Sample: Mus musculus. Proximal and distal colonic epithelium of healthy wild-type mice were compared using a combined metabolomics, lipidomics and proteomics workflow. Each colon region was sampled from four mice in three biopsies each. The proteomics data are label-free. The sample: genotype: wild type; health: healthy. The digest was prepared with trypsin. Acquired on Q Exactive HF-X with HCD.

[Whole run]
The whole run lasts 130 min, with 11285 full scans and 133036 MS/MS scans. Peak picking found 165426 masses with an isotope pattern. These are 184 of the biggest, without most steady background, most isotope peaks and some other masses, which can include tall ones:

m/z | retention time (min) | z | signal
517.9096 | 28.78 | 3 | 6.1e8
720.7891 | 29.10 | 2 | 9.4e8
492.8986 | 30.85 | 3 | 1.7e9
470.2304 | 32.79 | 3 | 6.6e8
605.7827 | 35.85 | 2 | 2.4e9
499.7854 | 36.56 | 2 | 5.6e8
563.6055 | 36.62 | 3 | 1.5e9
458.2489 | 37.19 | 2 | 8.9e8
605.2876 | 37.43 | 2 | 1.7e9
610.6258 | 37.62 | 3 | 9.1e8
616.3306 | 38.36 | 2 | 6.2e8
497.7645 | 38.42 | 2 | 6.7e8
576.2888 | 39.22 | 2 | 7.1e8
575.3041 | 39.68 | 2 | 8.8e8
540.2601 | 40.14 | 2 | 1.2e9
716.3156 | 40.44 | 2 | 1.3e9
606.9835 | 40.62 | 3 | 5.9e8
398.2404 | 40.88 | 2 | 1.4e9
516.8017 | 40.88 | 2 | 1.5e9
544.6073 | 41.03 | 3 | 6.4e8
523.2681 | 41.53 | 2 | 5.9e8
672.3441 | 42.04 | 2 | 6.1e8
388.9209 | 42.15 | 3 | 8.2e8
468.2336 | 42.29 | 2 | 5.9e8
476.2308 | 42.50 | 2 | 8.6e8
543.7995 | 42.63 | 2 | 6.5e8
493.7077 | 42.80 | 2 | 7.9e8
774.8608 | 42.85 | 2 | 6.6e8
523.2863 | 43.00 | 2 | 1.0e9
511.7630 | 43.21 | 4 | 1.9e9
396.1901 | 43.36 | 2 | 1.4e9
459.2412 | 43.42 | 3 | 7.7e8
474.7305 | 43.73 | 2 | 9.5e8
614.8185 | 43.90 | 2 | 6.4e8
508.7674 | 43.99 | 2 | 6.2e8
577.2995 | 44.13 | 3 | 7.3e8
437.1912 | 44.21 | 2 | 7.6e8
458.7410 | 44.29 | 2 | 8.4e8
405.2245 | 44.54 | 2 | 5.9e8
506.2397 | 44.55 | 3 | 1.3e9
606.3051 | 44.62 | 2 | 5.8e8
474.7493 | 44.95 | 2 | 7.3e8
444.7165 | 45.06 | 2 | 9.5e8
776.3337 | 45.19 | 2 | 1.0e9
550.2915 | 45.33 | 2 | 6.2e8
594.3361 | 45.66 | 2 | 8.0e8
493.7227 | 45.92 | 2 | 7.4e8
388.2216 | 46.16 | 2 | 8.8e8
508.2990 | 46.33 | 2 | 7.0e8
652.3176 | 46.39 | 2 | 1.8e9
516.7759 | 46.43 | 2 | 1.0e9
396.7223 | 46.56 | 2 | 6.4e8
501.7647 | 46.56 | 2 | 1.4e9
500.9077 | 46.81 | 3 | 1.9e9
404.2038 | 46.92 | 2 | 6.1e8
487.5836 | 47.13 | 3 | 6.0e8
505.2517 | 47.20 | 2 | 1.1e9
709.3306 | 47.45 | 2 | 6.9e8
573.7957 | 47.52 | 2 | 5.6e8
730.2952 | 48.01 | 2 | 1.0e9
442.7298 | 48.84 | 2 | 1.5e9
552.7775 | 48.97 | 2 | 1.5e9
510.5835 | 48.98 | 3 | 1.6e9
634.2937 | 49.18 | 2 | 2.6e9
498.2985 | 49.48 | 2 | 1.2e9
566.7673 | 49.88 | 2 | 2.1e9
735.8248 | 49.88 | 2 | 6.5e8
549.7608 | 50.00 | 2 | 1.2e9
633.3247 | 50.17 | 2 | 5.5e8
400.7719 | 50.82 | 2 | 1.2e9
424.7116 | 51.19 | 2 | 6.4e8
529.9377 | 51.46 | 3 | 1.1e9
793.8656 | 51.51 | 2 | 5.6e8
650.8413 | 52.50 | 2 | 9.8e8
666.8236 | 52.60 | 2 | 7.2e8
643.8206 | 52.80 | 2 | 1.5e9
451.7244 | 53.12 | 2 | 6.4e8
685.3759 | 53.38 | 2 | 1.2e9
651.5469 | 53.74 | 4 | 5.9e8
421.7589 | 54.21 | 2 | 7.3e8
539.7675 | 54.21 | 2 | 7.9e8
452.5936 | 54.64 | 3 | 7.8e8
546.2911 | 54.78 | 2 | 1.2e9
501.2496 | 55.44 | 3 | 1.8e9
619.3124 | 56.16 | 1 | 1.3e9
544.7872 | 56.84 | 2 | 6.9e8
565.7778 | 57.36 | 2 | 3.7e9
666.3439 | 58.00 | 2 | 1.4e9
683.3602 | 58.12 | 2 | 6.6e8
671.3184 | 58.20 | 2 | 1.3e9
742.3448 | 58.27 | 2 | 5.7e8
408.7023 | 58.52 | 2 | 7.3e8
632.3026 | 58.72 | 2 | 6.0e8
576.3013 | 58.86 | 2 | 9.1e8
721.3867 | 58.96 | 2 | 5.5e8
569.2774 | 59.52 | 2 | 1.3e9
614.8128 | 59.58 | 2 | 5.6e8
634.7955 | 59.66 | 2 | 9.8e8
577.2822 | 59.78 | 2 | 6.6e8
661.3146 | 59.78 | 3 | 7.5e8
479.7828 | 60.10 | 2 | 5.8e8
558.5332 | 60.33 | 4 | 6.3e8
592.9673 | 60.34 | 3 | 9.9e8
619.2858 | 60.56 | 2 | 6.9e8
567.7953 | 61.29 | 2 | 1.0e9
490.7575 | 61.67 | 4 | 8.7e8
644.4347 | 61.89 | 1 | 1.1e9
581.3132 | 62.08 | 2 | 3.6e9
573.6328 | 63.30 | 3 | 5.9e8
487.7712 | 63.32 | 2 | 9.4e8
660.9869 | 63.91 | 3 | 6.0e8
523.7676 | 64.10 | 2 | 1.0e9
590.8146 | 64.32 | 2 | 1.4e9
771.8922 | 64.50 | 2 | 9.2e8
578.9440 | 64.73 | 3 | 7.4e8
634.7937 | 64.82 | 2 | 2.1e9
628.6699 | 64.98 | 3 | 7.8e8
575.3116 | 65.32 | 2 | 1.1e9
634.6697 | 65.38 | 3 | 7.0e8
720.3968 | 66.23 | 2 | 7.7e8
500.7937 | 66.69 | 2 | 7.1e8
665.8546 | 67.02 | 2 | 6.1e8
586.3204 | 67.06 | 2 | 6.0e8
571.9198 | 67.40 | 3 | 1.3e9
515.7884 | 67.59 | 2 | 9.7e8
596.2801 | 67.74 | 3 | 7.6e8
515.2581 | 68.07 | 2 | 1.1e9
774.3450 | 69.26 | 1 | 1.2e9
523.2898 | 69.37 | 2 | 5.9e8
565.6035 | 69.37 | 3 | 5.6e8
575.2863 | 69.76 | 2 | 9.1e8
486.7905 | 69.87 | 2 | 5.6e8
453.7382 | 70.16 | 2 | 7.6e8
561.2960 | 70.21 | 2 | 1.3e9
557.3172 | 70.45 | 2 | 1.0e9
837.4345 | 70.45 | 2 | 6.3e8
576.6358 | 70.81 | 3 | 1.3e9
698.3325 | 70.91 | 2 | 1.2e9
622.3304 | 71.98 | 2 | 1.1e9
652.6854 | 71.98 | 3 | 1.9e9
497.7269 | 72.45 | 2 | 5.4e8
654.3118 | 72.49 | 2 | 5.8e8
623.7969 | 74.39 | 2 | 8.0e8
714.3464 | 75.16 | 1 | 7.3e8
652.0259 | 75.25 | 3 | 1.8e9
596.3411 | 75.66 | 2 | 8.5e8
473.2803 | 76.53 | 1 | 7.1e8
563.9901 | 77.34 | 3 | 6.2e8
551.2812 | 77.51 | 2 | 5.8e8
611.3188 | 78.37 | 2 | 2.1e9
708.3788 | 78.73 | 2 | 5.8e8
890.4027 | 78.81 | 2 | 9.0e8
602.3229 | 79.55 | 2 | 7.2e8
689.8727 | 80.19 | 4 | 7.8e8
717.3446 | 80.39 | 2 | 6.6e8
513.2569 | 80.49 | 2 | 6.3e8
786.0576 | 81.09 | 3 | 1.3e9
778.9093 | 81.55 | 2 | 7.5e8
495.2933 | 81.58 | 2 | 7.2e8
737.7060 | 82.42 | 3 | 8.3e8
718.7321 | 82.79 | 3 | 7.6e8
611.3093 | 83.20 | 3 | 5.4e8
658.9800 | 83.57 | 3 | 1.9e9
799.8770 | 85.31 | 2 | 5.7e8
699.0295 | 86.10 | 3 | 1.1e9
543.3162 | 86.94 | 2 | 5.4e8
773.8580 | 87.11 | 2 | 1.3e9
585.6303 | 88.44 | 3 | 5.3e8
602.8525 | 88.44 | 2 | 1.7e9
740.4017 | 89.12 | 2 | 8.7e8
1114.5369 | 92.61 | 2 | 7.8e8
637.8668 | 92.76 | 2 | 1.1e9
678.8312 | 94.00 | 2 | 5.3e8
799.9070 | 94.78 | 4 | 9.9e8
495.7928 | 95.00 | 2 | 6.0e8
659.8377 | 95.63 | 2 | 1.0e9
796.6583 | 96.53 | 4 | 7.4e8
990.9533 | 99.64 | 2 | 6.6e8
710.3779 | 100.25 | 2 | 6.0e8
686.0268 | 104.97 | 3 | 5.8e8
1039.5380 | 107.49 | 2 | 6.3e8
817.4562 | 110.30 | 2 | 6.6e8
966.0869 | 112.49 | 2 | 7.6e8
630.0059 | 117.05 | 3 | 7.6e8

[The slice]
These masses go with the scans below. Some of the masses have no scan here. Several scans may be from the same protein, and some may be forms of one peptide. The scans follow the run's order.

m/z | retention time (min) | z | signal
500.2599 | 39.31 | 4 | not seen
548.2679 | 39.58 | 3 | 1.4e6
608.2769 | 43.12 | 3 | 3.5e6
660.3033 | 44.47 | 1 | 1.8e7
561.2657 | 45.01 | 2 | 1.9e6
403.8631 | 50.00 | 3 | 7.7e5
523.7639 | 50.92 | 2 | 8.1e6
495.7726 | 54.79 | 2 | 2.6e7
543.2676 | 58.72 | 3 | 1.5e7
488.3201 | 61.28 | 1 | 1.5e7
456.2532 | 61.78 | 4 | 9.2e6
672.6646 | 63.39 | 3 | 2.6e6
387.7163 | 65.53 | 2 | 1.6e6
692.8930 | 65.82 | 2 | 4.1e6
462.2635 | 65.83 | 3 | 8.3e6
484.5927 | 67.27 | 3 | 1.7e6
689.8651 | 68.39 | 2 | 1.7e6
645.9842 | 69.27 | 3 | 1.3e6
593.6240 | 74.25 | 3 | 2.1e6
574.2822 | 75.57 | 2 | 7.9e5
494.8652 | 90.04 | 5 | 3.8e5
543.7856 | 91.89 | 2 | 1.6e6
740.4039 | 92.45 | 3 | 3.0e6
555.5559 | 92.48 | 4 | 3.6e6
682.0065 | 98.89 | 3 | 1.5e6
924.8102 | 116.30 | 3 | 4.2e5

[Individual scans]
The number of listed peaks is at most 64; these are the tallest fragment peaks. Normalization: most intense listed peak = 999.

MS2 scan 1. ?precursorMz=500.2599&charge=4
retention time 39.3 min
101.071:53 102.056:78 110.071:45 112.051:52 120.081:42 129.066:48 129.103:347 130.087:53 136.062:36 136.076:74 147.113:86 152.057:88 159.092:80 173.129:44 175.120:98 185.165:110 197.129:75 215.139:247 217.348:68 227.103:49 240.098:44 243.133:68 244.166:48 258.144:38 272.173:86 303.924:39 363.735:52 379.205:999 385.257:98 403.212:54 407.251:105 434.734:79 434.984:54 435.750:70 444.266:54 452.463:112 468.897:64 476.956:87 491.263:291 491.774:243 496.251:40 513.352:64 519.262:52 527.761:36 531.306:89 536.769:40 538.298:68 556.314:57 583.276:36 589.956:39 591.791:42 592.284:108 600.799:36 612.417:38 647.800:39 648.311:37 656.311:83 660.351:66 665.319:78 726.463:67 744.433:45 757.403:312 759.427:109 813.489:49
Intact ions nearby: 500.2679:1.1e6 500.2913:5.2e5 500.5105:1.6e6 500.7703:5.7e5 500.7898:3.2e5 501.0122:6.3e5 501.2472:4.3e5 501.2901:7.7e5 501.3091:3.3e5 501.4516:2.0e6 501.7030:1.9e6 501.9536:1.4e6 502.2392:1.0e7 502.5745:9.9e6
Sequence: VIQQSLEQEEAEHKTTK
Probability: 90%
Could also be: none
Ions assigned: 101.071 = imm. Q; 102.056 = imm. E; 110.071 = imm. H; 129.103 = y1-H2O; 130.087 = y1-NH3; 147.113 = y1; 185.165 = a2; 527.761 = y9-H2O 2+; 536.769 = y9 2+; 538.298 = b5-H2O; 556.314 = b5; 591.791 = y10-H2O 2+; 592.284 = y10-NH3 2+; 600.799 = y10 2+; 656.311 = y11-H2O 2+; 665.319 = y11 2+
Further peaks fit a co-eluting peptide: ELPEKMPR [z=2] - 175.120 = y1; 243.133 = b2; 272.173 = y2; 403.212 = y3; 531.306 = y4; 660.351 = y5; 757.403 = y6

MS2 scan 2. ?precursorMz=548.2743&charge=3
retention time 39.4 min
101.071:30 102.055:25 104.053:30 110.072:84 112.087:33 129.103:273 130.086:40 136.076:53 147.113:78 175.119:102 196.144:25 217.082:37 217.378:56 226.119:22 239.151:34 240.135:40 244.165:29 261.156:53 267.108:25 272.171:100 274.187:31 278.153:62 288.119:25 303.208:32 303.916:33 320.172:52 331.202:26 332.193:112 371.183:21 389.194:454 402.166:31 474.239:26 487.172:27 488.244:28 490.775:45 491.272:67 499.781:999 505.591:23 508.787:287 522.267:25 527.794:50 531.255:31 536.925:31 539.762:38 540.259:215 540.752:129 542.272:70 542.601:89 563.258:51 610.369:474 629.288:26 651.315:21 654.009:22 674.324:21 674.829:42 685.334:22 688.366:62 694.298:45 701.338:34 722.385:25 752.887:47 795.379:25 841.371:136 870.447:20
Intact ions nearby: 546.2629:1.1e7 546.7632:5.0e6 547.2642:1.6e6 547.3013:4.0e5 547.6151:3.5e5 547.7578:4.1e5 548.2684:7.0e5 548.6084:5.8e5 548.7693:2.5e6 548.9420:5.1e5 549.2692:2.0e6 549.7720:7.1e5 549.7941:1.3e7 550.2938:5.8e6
Sequence: QIKQENNHLMEMK
Probability: 50%
Could also be: none
Ions assigned: 101.071 = a1; 102.055 = imm. E; 104.053 = imm. M; 110.072 = imm. H; 129.103 = y1-H2O; 130.086 = y1-NH3; 147.113 = y1; 278.153 = y2; 488.244 = b8-NH3 2+; 505.591 = y12 3+; 542.272 = prec-H2O 3+; 542.601 = prec-NH3 3+; 651.315 = y5; 674.324 = b11-H2O 2+; 674.829 = b11-NH3 2+; 701.338 = y11 2+

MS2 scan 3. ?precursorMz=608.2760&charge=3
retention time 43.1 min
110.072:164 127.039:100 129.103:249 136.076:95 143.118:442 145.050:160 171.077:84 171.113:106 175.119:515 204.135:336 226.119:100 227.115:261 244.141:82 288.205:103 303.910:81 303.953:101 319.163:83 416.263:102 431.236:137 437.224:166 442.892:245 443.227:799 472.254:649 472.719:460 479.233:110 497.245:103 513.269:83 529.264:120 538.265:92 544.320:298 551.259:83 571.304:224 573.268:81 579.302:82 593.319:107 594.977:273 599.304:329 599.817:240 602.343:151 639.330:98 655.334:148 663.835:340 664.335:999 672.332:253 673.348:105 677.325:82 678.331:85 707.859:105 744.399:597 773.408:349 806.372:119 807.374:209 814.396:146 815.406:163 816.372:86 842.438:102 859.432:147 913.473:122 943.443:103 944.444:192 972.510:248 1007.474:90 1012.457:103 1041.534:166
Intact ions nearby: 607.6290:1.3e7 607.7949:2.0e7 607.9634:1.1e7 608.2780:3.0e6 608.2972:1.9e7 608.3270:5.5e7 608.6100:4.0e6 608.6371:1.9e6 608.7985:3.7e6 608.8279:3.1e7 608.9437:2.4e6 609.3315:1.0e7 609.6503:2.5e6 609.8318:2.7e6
Sequence: NKSNEDQSM[Oxidation]GNWQIR
Probability: 90%
Could also be: none
Ions assigned: 175.119 = y1; 226.119 = b2-NH3; 288.205 = y2; 416.263 = y3; 573.268 = b5; 602.343 = y4; 773.408 = y6; 1007.474 = y8

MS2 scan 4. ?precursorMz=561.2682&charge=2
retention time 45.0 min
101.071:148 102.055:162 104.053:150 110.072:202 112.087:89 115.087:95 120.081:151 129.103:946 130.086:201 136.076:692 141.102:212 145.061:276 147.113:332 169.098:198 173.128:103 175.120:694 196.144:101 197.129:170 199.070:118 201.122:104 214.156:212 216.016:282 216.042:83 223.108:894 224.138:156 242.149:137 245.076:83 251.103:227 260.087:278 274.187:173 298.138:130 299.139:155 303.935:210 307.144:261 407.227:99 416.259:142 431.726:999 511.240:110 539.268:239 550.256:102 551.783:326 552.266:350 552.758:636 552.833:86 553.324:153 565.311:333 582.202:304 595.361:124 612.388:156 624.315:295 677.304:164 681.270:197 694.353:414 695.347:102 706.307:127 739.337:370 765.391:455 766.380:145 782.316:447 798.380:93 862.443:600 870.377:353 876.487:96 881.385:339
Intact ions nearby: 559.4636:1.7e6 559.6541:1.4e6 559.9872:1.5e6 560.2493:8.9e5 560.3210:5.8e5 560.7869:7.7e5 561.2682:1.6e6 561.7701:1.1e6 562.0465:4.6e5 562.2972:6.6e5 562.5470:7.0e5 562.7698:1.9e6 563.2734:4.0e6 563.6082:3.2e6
Sequence: SGDPAEYNLR
Probability: 99%
Could also be: none
Ions assigned: 102.055 = imm. E; 112.087 = imm. R-NH3; 136.076 = imm. Y; 145.061 = b2; 175.120 = y1; 260.087 = b3; 298.138 = int. PAE; 431.726 = y7 2+; 552.266 = prec-H2O 2+; 552.758 = prec-NH3 2+; 565.311 = y4; 694.353 = y5; 765.391 = y6; 862.443 = y7

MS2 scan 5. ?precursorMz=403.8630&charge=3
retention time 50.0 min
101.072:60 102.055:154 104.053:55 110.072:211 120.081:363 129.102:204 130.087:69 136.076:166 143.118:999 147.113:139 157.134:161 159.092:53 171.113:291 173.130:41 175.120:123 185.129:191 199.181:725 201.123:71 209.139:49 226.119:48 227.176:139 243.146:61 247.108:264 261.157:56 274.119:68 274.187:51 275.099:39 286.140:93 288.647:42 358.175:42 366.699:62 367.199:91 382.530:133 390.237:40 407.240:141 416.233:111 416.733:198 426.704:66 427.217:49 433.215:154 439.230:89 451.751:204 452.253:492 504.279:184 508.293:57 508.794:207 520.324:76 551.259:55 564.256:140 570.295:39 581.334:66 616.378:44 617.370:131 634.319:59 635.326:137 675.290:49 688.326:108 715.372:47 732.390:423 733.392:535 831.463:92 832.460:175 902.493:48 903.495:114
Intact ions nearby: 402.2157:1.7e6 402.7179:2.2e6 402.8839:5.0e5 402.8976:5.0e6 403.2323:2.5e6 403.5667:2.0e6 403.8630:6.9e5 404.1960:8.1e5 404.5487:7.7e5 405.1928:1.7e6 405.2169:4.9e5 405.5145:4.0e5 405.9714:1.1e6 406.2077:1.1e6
Sequence: M[Oxidation]PLFEHYTR
Probability: 90%
Could also be: none
Ions assigned: 102.055 = imm. E; 104.053 = imm. M; 110.072 = imm. H; 120.081 = imm. F; 136.076 = imm. Y; 175.120 = y1; 288.647 = y4 2+; 358.175 = b3; 382.530 = prec-CH4SO 3+; 426.704 = y6 2+; 439.230 = y3; 570.295 = b5-CH4SO
Further peaks fit a co-eluting peptide: HVIGLQMGSNR [z=3] - 407.240 = b4; 433.215 = y4; 520.324 = b5; 564.256 = y5

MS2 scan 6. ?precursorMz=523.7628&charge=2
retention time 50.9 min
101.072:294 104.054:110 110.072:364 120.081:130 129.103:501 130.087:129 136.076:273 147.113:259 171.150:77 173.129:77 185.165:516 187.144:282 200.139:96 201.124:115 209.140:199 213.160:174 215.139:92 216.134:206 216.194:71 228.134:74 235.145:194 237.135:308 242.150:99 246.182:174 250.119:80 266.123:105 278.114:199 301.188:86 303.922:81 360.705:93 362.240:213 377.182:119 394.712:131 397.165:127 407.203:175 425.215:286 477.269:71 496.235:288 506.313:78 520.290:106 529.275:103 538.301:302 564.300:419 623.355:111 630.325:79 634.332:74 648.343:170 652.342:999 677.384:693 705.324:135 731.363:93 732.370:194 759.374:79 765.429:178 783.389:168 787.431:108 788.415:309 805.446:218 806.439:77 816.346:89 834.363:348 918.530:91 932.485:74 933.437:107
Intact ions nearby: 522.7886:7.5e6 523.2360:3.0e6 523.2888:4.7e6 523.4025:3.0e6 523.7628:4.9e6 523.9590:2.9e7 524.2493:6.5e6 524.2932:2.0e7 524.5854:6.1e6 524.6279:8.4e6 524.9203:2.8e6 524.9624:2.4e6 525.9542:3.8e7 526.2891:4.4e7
Sequence: IVEGWDAEK
Probability: 90%
Could also be: none
Ions assigned: 129.103 = y1-H2O; 130.087 = y1-NH3; 147.113 = y1; 185.165 = a2; 213.160 = b2; 705.324 = y6; 816.346 = y7-H2O; 834.363 = y7; 933.437 = y8
Further peaks fit a co-eluting peptide: HVSTLNIQLSDSKK [z=3] - 237.135 = b2; 362.240 = y3; 425.215 = b4; 477.269 = y4; 538.301 = b5; 564.300 = y5; 652.342 = b6; 677.384 = y6; 765.429 = b7; 805.446 = y7; 918.530 = y8

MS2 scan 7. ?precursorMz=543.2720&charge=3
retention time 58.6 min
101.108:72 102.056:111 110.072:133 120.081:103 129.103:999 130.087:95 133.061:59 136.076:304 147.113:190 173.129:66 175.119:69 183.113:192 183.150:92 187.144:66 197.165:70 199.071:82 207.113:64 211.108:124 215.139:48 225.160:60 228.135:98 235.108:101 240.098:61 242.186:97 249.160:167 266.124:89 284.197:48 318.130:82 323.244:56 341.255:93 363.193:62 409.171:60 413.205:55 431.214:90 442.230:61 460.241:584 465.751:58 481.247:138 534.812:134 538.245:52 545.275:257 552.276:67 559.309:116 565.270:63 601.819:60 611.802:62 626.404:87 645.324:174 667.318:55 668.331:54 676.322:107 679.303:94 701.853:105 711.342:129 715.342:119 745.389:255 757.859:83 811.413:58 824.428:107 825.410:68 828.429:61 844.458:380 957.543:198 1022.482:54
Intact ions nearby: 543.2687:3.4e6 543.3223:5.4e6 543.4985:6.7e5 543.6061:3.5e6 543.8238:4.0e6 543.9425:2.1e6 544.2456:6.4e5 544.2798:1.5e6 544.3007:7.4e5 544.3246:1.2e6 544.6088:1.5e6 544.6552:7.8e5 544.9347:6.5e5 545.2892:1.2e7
Sequence: IYESIEEAKSEAMK
Probability: 90%
Could also be: none
Ions assigned: 101.108 = imm. K; 102.056 = imm. E; 129.103 = y1-H2O; 130.087 = y1-NH3; 136.076 = imm. Y; 147.113 = y1; 249.160 = a2; 565.270 = y5; 611.802 = y11 2+; 667.318 = b12-NH3 2+; 676.322 = y12 2+; 757.859 = y13 2+; 1022.482 = y9
Further peaks fit a co-eluting peptide: KLVWVPSEK [z=2] - 242.186 = b2; 341.255 = b3; 460.241 = y4; 559.309 = y5; 626.404 = b5; 745.389 = y6; 844.458 = y7; 957.543 = y8

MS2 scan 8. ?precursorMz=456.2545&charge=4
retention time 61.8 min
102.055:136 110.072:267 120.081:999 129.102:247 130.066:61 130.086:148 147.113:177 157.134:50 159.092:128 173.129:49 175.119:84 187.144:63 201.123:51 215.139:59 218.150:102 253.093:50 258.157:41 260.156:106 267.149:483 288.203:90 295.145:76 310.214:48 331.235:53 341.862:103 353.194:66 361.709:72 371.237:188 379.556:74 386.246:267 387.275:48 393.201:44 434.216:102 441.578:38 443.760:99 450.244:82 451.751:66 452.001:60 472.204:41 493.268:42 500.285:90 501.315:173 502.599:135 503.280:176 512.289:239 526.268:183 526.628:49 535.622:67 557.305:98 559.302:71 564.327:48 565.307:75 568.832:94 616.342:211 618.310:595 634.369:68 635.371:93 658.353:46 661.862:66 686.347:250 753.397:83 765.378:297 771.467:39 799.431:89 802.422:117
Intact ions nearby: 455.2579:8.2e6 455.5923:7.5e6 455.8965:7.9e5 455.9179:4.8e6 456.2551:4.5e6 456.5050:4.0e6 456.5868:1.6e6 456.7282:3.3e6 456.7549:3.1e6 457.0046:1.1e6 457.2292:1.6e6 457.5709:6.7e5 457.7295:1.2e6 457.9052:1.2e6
Sequence: RTLEGELHDLRGQVAK
Probability: 99%
Could also be: none
Ions assigned: 102.055 = imm. E; 110.072 = imm. H; 129.102 = y1-H2O; 130.086 = y1-NH3; 147.113 = y1; 201.123 = y2-NH3; 218.150 = y2; 258.157 = b2; 341.862 = y9 3+; 371.237 = b3; 379.556 = y10 3+; 386.246 = y7 2+; 441.578 = y12 3+; 443.760 = y8 2+; 451.751 = prec-H2O 4+; 452.001 = prec-NH3 4+; 500.285 = b4; 502.599 = b13 3+; 503.280 = y9-H2O 2+; 512.289 = y9 2+; 526.268 = b9 2+; 535.622 = b14 3+; 557.305 = b5; 559.302 = b15 3+; 568.832 = y10 2+; 658.353 = a6; 661.862 = y12 2+; 686.347 = b6; 753.397 = b13 2+; 799.431 = b7

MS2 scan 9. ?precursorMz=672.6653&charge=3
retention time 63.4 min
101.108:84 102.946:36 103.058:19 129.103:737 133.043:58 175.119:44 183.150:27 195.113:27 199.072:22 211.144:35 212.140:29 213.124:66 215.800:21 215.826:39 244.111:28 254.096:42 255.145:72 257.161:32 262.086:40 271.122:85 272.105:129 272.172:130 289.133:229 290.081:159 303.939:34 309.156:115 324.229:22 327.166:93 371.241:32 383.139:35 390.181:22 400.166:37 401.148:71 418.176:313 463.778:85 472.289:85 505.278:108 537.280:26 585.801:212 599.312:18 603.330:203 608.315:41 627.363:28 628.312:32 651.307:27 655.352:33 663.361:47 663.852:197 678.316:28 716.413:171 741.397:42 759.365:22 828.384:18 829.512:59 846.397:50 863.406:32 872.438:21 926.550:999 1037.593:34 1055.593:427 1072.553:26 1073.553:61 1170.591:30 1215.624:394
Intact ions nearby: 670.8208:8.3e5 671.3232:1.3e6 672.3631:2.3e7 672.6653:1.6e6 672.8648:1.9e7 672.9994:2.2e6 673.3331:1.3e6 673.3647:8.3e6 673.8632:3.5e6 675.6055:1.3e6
Sequence: SGGSKDNLSPPLGQC[Carbamidomethyl]LTER
Probability: 90%
Could also be: none
Ions assigned: 101.108 = imm. K; 133.043 = imm. C(cam); 175.119 = y1; 537.280 = y9 2+; 585.801 = y10 2+; 678.316 = y5; 759.365 = b8; 828.384 = b9-H2O; 846.397 = b9; 863.406 = y7; 1073.553 = y9; 1170.591 = y10
Further peaks fit a co-eluting peptide: KC[Carbamidomethyl]EPIIMTVPR [z=2] - 272.172 = y2; 289.133 = b2; 371.241 = y3; 418.176 = b3; 472.289 = y4; 603.330 = y5; 628.312 = b5; 716.413 = y6; 741.397 = b6; 872.438 = b7; 926.550 = y8; 1055.593 = y9; 1072.553 = b9; 1215.624 = y10

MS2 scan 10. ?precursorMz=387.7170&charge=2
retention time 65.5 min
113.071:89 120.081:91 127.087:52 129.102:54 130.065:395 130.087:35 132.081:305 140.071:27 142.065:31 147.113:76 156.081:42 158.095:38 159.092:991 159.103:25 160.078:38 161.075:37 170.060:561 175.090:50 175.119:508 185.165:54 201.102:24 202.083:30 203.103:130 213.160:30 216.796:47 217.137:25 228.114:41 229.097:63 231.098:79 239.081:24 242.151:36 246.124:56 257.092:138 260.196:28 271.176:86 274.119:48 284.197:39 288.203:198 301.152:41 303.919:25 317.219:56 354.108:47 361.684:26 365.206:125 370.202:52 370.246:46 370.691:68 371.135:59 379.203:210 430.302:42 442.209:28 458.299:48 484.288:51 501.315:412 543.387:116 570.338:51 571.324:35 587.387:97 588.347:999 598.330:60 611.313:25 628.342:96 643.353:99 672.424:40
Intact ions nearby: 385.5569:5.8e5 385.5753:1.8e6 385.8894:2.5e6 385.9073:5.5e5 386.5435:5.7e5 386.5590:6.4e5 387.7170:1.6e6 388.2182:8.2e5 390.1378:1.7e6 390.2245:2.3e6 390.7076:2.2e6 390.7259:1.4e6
Sequence: WSGAVVR
Probability: 80%
Could also be: none
Ions assigned: 158.095 = y1-NH3; 159.092 = imm. W; 175.119 = y1; 246.124 = a2; 274.119 = b2; 379.203 = prec-NH3 2+; 484.288 = y5-NH3; 501.315 = y5; 570.338 = y6-H2O; 571.324 = y6-NH3; 588.347 = y6

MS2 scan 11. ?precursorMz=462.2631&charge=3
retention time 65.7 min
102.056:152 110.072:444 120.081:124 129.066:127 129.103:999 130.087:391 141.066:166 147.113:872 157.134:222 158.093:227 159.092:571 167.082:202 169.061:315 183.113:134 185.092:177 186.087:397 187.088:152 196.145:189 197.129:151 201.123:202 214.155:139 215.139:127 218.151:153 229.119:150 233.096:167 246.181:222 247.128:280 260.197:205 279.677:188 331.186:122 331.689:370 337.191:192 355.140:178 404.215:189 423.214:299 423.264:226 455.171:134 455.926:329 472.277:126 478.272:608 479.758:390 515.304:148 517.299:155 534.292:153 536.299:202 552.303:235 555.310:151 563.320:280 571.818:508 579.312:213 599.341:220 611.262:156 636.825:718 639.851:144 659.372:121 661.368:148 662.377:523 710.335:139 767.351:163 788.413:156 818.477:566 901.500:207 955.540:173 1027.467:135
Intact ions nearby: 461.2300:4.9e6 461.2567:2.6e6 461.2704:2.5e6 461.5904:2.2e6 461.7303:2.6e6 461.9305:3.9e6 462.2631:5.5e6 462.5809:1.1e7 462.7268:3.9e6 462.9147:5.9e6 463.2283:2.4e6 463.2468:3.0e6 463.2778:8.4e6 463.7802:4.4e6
Sequence: GQVAKLEAALGEAK
Probability: 90%
Could also be: none
Ions assigned: 102.056 = imm. E; 129.103 = y1-H2O; 130.087 = y1-NH3; 147.113 = y1; 158.093 = a2; 169.061 = b2-NH3; 186.087 = b2; 201.123 = y2-NH3; 218.151 = y2; 404.215 = y4; 515.304 = y10 2+; 517.299 = y5; 659.372 = y7; 788.413 = y8; 901.500 = y9

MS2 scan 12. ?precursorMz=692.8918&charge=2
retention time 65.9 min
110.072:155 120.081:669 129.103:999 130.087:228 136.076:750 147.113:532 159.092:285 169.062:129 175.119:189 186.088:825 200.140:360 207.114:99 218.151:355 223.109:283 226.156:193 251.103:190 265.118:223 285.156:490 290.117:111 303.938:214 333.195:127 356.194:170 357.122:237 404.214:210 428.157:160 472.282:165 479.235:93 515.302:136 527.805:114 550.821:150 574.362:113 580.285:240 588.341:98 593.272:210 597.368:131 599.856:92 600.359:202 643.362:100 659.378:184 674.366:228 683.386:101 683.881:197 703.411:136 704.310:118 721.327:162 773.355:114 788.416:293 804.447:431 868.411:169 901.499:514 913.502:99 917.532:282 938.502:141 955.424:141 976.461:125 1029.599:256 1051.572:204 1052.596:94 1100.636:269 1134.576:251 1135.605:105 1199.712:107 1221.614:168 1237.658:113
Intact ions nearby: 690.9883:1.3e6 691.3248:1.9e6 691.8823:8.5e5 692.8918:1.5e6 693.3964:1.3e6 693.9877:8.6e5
The same neutral mass as scan 11, at another charge and at about the same time. Shared peaks include scan 11's b2, y1, y2, y4, y7, y8, y9 and y10 2+.
Sequence: GQVAKLEAALGEAK
Probability: 99%
Could also be: none
Ions assigned: 129.103 = y1-H2O; 130.087 = y1-NH3; 147.113 = y1; 169.062 = b2-NH3; 186.088 = b2; 200.140 = y2-H2O; 218.151 = y2; 285.156 = b3; 356.194 = b4; 404.214 = y4; 515.302 = y10 2+; 550.821 = y11 2+; 588.341 = y6; 597.368 = b6; 600.359 = y12 2+; 659.378 = y7; 788.416 = y8; 901.499 = y9; 1029.599 = y10; 1100.636 = y11; 1199.712 = y12

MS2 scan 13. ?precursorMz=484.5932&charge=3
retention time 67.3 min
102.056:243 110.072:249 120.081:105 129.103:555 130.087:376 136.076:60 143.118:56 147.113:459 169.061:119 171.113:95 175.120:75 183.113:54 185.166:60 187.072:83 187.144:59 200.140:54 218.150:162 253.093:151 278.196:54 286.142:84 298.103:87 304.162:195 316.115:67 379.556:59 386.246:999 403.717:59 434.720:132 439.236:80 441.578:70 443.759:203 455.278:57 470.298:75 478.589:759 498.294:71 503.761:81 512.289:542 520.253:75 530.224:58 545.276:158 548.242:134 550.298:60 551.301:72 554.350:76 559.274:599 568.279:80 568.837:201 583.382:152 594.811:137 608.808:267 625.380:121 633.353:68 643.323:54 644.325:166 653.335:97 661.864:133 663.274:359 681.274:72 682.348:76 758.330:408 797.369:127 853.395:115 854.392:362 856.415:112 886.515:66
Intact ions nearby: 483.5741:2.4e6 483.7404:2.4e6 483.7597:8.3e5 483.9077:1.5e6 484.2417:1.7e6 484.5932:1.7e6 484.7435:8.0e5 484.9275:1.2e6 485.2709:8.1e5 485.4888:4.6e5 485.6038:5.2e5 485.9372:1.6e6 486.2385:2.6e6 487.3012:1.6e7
Against scan 8, the neutral mass is about 370.23 Da lighter. The peaks in common include that scan's y2, y7 2+, y8 2+, y9 2+, y10 2+, y10 3+, y12 2+ and y12 3+. Shifted by that mass, divided by the ion's charge: that scan's b5 to 187.072 (b2 here), b6 to 316.115 (b3 here), b13 2+ to 568.279 (b10 2+ here).
Sequence: EGELHDLRGQVAK
Probability: 99%
Could also be: none
Ions assigned: 102.056 = a1; 110.072 = imm. H; 129.103 = y1-H2O; 130.087 = y1-NH3; 143.118 = int. VA-CO; 147.113 = y1; 169.061 = b2-H2O; 171.113 = int. VA; 187.072 = b2; 200.140 = y2-H2O; 218.150 = y2; 253.093 = int. HD; 298.103 = b3-H2O; 316.115 = b3; 379.556 = y10 3+; 386.246 = y7 2+; 441.578 = y12 3+; 443.759 = y8 2+; 478.589 = prec-H2O 3+; 512.289 = y9 2+; 548.242 = b5-H2O; 559.274 = b10-H2O 2+; 568.279 = b10 2+; 568.837 = y10 2+; 608.808 = b11-H2O 2+; 633.353 = y11 2+; 644.325 = b12-H2O 2+; 653.335 = b12 2+; 661.864 = y12 2+; 663.274 = b6-H2O; 886.515 = y8

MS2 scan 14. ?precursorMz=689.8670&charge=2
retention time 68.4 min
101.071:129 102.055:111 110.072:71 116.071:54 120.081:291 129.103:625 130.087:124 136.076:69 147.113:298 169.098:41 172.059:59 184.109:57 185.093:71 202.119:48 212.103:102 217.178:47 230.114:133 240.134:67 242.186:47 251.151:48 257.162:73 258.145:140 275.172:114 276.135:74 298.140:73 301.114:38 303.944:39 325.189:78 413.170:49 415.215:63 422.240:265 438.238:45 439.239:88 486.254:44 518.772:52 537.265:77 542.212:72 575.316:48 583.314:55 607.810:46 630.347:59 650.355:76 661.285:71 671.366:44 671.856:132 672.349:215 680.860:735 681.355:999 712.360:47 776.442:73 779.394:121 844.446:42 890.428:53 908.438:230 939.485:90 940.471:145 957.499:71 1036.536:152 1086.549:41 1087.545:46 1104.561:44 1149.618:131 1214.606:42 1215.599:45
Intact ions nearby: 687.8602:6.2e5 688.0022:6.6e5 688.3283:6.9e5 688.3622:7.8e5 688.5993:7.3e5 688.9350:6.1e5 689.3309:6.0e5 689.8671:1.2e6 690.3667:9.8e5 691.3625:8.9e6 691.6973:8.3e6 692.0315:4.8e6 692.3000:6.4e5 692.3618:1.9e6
Sequence: QTLKEELDFQK
Probability: 99%
Could also be: none
Ions assigned: 101.071 = a1; 102.055 = imm. E; 120.081 = imm. F; 129.103 = y1-H2O; 130.087 = y1-NH3; 147.113 = y1; 202.119 = a2; 212.103 = b2-H2O; 230.114 = b2; 242.186 = int. LK; 257.162 = y2-H2O; 258.145 = y2-NH3; 275.172 = y2; 276.135 = int. FQ; 325.189 = b3-H2O; 422.240 = y3; 518.772 = y8 2+; 537.265 = y4; 575.316 = y9 2+; 583.314 = b5-NH3; 607.810 = b10-H2O 2+; 650.355 = y5; 680.860 = prec-H2O 2+; 681.355 = prec-NH3 2+; 712.360 = b6-NH3; 779.394 = y6; 890.428 = y7-H2O; 908.438 = y7; 939.485 = b8-H2O; 940.471 = b8-NH3; 957.499 = b8; 1036.536 = y8; 1086.549 = b9-H2O; 1087.545 = b9-NH3; 1104.561 = b9; 1149.618 = y9; 1214.606 = b10-H2O; 1215.599 = b10-NH3

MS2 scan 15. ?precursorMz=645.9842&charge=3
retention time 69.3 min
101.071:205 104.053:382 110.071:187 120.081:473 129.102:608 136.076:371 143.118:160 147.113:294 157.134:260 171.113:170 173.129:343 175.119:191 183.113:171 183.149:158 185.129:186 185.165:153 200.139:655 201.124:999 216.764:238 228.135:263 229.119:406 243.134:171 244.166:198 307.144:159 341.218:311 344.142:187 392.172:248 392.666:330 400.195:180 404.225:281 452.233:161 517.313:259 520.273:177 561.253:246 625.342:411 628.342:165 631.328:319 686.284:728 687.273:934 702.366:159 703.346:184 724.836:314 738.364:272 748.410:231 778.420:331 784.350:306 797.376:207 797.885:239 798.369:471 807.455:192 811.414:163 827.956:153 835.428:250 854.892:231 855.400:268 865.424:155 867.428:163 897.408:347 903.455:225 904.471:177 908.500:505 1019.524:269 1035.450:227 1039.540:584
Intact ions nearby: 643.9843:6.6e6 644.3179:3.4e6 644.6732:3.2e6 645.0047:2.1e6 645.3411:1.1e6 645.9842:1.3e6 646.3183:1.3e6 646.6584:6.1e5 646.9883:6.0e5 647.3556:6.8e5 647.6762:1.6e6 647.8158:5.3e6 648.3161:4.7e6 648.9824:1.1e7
Sequence: RQN[Deamidated]GDDPLMTYRFPPK
Probability: 95%
Could also be: none
Ions assigned: 101.071 = imm. Q; 104.053 = imm. M; 120.081 = imm. F; 129.102 = y1-H2O; 136.076 = imm. Y; 147.113 = y1; 171.113 = y3 2+; 244.166 = y2; 341.218 = y3; 344.142 = b6 2+; 392.666 = b7 2+; 400.195 = b3; 520.273 = y8 2+; 625.342 = y10 2+; 687.273 = b6; 724.836 = b12 2+; 798.369 = b13 2+; 807.455 = y6; 897.408 = b8; 908.500 = y7; 1039.540 = y8

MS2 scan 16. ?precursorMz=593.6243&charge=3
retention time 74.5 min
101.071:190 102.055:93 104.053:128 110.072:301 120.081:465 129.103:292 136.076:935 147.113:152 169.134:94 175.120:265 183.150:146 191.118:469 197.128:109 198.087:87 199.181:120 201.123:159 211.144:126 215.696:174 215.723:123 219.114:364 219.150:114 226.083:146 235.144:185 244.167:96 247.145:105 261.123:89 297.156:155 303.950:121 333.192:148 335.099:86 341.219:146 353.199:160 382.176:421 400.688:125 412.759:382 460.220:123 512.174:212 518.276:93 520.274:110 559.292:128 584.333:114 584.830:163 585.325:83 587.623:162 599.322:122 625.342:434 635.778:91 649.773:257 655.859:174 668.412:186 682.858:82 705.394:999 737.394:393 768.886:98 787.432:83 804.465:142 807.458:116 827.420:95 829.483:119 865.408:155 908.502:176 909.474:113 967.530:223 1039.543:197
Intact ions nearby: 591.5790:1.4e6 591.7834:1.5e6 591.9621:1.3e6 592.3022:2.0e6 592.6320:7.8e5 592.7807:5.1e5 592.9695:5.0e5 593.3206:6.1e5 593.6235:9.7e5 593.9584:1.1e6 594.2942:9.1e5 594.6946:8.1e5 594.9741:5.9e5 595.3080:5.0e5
Compared with scan 15, this peptide measures about 157.08 Da lighter. Shared peaks include that scan's y1, y2, y3, y6, y7, y8, y8 2+ and y10 2+.
Sequence: QNGDDPLMTYRFPPK
Probability: 99%
Could also be: none
Ions assigned: 101.071 = a1; 104.053 = imm. M; 120.081 = imm. F; 129.103 = y1-H2O; 136.076 = imm. Y; 147.113 = y1; 226.083 = b2-NH3; 244.167 = y2; 341.219 = y3; 512.174 = b5-H2O; 520.274 = y8 2+; 587.623 = prec-H2O 3+; 625.342 = y10 2+; 682.858 = y11 2+; 768.886 = y13 2+; 807.458 = y6; 908.502 = y7; 1039.543 = y8

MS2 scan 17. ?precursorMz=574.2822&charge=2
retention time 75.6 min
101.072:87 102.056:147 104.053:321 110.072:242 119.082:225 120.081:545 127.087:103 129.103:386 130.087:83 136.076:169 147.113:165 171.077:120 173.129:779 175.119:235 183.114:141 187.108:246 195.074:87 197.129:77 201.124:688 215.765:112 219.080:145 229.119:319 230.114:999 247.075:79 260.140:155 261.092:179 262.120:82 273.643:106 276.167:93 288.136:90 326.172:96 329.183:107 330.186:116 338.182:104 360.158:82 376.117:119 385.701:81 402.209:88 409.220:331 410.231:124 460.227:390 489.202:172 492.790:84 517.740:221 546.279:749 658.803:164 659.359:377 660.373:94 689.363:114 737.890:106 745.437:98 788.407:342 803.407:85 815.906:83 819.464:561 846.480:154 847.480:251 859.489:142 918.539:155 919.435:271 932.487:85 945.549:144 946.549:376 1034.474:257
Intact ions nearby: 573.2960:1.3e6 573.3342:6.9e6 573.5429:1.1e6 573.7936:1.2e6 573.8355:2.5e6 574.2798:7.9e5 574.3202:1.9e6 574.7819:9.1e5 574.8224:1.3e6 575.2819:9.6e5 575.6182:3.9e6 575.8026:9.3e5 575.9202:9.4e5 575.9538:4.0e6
Sequence: LDMEIHAYR
Probability: 99%
Could also be: none
Ions assigned: 102.056 = imm. E; 104.053 = imm. M; 110.072 = imm. H; 136.076 = imm. Y; 175.119 = y1; 201.124 = a2; 219.080 = int. DM-CO; 229.119 = b2; 247.075 = int. DM; 261.092 = int. ME; 273.643 = y4 2+; 330.186 = y5 2+; 338.182 = y2; 360.158 = b3; 376.117 = int. DME; 385.701 = y6-H2O 2+; 409.220 = y3; 460.227 = y7 2+; 489.202 = b4; 517.740 = y8 2+; 546.279 = y4; 659.359 = y5; 788.407 = y6; 1034.474 = y8

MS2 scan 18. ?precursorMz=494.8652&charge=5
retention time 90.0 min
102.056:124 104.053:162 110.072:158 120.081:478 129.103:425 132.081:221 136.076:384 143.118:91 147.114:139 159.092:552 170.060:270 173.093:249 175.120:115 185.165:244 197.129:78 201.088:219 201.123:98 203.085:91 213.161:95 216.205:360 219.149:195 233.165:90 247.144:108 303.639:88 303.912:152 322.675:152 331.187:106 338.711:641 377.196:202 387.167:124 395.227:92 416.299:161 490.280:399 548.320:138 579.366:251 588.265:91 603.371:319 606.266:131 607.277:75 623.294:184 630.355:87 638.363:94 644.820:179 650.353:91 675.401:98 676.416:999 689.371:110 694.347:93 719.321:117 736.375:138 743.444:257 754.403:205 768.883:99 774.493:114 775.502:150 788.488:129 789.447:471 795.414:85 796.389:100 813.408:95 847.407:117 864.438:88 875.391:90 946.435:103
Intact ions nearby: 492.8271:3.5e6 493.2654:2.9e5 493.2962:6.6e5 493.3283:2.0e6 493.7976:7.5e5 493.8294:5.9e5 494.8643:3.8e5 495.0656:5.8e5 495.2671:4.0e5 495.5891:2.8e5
Sequence: WAHLDIAGVMTNKDEIPYLRK
Probability: 90%
Could also be: none
Ions assigned: 102.056 = imm. E; 104.053 = imm. M; 110.072 = imm. H; 129.103 = y1-H2O; 136.076 = imm. Y; 147.114 = y1; 159.092 = imm. W; 338.711 = y5 2+; 416.299 = y3; 579.366 = y4; 623.294 = b5; 638.363 = y10 2+; 676.416 = y5; 736.375 = b6; 754.403 = y12 2+; 795.414 = y13-NH3 2+; 864.438 = b8

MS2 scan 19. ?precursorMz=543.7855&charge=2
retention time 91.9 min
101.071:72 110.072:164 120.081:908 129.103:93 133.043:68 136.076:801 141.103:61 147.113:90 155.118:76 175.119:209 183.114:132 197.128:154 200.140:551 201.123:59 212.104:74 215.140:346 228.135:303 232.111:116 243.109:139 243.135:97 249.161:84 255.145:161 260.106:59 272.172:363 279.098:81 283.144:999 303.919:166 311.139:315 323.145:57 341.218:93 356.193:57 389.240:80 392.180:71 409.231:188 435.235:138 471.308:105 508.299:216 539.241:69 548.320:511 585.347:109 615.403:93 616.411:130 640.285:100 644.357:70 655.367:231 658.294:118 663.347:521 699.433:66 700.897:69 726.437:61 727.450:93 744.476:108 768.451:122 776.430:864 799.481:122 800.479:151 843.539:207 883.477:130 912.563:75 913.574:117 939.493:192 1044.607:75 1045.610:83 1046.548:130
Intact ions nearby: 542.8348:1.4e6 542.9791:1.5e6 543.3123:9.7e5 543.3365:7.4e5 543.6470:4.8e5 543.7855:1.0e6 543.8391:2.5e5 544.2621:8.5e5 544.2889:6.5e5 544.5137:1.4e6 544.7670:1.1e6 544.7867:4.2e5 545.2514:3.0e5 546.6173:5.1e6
Sequence: FYLDLYPR
Probability: 99%
Could also be: none
Ions assigned: 120.081 = imm. F; 136.076 = imm. Y; 175.119 = y1; 255.145 = y2-NH3; 272.172 = y2; 283.144 = a2; 311.139 = b2; 392.180 = int. YLD; 435.235 = y3; 548.320 = y4; 663.347 = y5; 776.430 = y6; 939.493 = y7

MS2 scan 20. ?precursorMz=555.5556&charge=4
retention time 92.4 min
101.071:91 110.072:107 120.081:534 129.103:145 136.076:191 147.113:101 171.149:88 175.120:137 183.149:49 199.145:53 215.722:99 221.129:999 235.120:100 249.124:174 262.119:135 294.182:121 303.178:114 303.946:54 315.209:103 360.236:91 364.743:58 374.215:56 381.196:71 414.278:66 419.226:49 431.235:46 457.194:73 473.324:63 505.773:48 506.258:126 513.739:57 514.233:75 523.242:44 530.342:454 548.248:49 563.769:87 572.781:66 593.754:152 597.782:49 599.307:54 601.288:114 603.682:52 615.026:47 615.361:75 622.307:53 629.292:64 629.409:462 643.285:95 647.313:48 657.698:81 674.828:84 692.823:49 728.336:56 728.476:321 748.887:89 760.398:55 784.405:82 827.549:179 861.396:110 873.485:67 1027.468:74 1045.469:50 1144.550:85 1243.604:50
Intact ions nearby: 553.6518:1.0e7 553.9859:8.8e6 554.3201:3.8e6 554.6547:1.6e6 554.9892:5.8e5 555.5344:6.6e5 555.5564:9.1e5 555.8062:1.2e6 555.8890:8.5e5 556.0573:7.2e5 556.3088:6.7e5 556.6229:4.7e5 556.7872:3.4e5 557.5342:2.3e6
Sequence: TFYGLHQDFPSVVVVGLGKR
Probability: 90%
Could also be: none
Ions assigned: 101.071 = imm. Q; 110.072 = imm. H; 120.081 = imm. F; 136.076 = imm. Y; 171.149 = int. VV-CO; 175.120 = y1; 199.145 = int. VV; 221.129 = a2; 249.124 = b2; 315.209 = y6 2+; 360.236 = y3; 364.743 = y7 2+; 414.278 = y8 2+; 473.324 = y4; 530.342 = y5; 629.409 = y6; 657.698 = y18 3+; 728.476 = y7; 827.549 = y8

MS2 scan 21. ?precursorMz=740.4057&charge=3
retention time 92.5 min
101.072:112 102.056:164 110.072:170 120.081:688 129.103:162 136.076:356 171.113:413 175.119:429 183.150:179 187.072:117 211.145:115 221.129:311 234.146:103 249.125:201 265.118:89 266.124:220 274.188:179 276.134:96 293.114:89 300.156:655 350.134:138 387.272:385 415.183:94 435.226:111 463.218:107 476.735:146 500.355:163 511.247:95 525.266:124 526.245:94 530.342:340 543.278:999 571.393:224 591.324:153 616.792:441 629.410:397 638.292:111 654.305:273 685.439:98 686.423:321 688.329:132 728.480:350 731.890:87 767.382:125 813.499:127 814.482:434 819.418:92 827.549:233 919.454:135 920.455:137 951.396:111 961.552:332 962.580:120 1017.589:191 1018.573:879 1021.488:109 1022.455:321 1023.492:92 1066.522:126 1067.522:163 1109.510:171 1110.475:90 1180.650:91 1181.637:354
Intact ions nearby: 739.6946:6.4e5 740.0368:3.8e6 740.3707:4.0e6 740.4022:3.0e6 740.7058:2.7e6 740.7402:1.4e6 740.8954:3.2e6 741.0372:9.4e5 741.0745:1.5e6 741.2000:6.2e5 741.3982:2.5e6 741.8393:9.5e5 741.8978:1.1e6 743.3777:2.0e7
Same neutral mass as scan 20, in a different charge state and at about the same time. Shared peaks include scan 20's b2, y1, y5, y6, y7 and y8.
Sequence: TFYGLHQDFPSVVVVGLGKR
Probability: 90%
Could also be: none
Ions assigned: 101.072 = imm. Q; 110.072 = imm. H; 120.081 = imm. F; 136.076 = imm. Y; 175.119 = y1; 221.129 = a2; 249.125 = b2; 530.342 = y5; 629.410 = y6; 638.292 = b11-H2O 2+; 728.480 = y7; 827.549 = y8; 1109.510 = b9
Further peaks fit a co-eluting peptide: LGEYGFQNAILVR [z=2] - 171.113 = b2; 274.188 = y2; 300.156 = b3; 387.272 = y3; 463.218 = b4; 500.355 = y4; 571.393 = y5; 685.439 = y6; 813.499 = y7; 1017.589 = y9; 1180.650 = y10

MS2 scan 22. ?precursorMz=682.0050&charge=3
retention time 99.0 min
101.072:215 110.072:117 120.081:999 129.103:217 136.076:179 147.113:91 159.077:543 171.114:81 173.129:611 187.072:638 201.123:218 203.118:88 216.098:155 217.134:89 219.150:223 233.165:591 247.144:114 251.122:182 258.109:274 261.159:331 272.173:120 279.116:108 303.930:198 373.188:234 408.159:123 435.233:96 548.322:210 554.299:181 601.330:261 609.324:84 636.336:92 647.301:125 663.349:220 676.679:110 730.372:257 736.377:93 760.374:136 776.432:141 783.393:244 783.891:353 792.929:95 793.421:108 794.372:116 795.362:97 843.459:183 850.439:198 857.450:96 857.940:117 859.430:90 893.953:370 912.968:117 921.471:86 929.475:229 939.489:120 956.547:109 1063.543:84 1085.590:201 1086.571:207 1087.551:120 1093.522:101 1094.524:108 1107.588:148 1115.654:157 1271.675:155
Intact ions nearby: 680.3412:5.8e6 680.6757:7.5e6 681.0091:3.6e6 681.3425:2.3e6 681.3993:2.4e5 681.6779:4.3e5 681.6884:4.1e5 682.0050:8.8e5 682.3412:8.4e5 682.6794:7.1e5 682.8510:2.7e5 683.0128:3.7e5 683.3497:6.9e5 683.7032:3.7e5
Against scan 19, the neutral mass is about 957.44 Da heavier. Shared peaks include scan 19's y2, y3, y4, y5, y6 and y7.
Sequence: DAASGEEIGKFYLDLYPR
Probability: 99%
Could also be: none
Ions assigned: 120.081 = imm. F; 136.076 = imm. Y; 159.077 = a2; 187.072 = b2; 216.098 = int. ASG; 258.109 = b3; 272.173 = y2; 435.233 = y3; 548.322 = y4; 636.336 = y10 2+; 663.349 = y5; 776.432 = y6; 850.439 = y14 2+; 893.953 = y15 2+; 921.471 = y7-H2O; 929.475 = y16 2+; 939.489 = y7; 1086.571 = y8; 1271.675 = y10

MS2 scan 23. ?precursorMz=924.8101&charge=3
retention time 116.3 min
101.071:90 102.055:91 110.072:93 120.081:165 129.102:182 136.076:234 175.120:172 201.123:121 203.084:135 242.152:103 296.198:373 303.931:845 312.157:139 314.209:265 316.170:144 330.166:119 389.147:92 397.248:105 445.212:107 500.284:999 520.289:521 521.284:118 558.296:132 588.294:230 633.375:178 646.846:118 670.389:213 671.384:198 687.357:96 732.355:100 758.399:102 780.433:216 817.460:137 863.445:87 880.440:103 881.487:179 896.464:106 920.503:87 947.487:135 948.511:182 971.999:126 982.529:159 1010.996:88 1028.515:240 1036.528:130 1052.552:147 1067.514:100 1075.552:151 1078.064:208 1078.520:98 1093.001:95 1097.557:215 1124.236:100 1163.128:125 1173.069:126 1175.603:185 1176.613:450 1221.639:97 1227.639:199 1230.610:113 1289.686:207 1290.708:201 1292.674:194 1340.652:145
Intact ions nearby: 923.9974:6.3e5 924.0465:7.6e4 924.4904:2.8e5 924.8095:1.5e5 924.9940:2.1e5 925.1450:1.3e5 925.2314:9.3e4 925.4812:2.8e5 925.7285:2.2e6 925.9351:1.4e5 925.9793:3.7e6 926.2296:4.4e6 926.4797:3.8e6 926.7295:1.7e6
Sequence: LSLLC[Carbamidomethyl]IDFNKNLNEDTTFLPFTR as its M+1 isotope
Probability: 99%
Could also be: none
Ions assigned: 102.055 = imm. E; 120.081 = imm. F; 175.120 = y1; 201.123 = b2; 296.198 = b3-H2O; 314.209 = b3; 389.147 = int. C[Carbamidomethyl]ID; 520.289 = y4; 633.375 = y5; 780.433 = y6; 881.487 = y7; 896.464 = y15-H2O 2+; 982.529 = y8; 1097.557 = y9; 1173.069 = y19 2+; 1340.652 = y11

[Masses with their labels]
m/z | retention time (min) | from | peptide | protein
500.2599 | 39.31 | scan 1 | VIQQSLEQEEAEHKTTK | Rock2
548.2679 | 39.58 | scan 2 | QIKQENNHLMEMK (only a guess) | Rock2, if the peptide is right
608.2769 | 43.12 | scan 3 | NKSNEDQSM[Oxidation]GNWQIR | Lmna
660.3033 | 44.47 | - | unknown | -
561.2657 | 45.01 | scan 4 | SGDPAEYNLR | Lmna
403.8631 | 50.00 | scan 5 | M[Oxidation]PLFEHYTR | Lap3
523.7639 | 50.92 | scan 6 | IVEGWDAEK | F2
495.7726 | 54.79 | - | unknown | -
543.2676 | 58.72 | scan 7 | IYESIEEAKSEAMK | Rock2
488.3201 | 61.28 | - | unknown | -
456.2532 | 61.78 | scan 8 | RTLEGELHDLRGQVAK | Lmna
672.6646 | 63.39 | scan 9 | SGGSKDNLSPPLGQC[Carbamidomethyl]LTER | F2
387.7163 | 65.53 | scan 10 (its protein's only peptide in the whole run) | WSGAVVR (uncertain) | Card10, if the peptide is right (rests on one peptide)
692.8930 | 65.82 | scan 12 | GQVAKLEAALGEAK | Lmna
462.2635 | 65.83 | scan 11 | GQVAKLEAALGEAK | Lmna
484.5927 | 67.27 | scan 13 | EGELHDLRGQVAK | Lmna
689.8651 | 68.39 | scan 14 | QTLKEELDFQK | Lmna
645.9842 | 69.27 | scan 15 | RQN[Deamidated]GDDPLMTYRFPPK | Lmna
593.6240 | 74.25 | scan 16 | QNGDDPLMTYRFPPK | Lmna
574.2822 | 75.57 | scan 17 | LDMEIHAYR | Lmna
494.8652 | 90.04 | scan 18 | WAHLDIAGVMTNKDEIPYLRK | Lap3
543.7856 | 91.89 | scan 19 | FYLDLYPR | Thop1 (or a close relative)
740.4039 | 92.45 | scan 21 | TFYGLHQDFPSVVVVGLGKR | Lap3
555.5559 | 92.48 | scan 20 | TFYGLHQDFPSVVVVGLGKR | Lap3
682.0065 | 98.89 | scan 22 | DAASGEEIGKFYLDLYPR | Thop1
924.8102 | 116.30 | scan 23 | LSLLC[Carbamidomethyl]IDFNKNLNEDTTFLPFTR as its M+1 isotope | Thop1

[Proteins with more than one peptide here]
- Scans 1 and 7: 2 peptides of Rho-associated protein kinase 2 (Rock2, P70336). These scans cover residues 696-712 and 721-734 of its 1388 residues. Scan 2 may belong here too.
- Scans 3, 4, 8, 11, 12, 13, 14, 15, 16 and 17: 9 peptides of Prelamin-A/C (Lmna, P48678). These scans cover residues 156-180, 198-208, 369-377, 456-486 and 575-584 of its 665 residues.
- Scans 5, 18, 20 and 21: 3 peptides of Cytosol aminopeptidase (Lap3, Q9CPY7). These scans cover residues 85-104, 432-440 and 477-497 of its 519 residues.
- Scans 6 and 9: 2 peptides of Prothrombin (F2, P19221). These scans cover residues 201-219 and 361-369 of its 618 residues.
- Scans 19, 22 and 23: 3 peptides of Thimet oligopeptidase (Thop1, Q8C1A5). These scans cover residues 171-193 and 401-418 of its 687 residues. 1 of the peptides could also come from a close relative.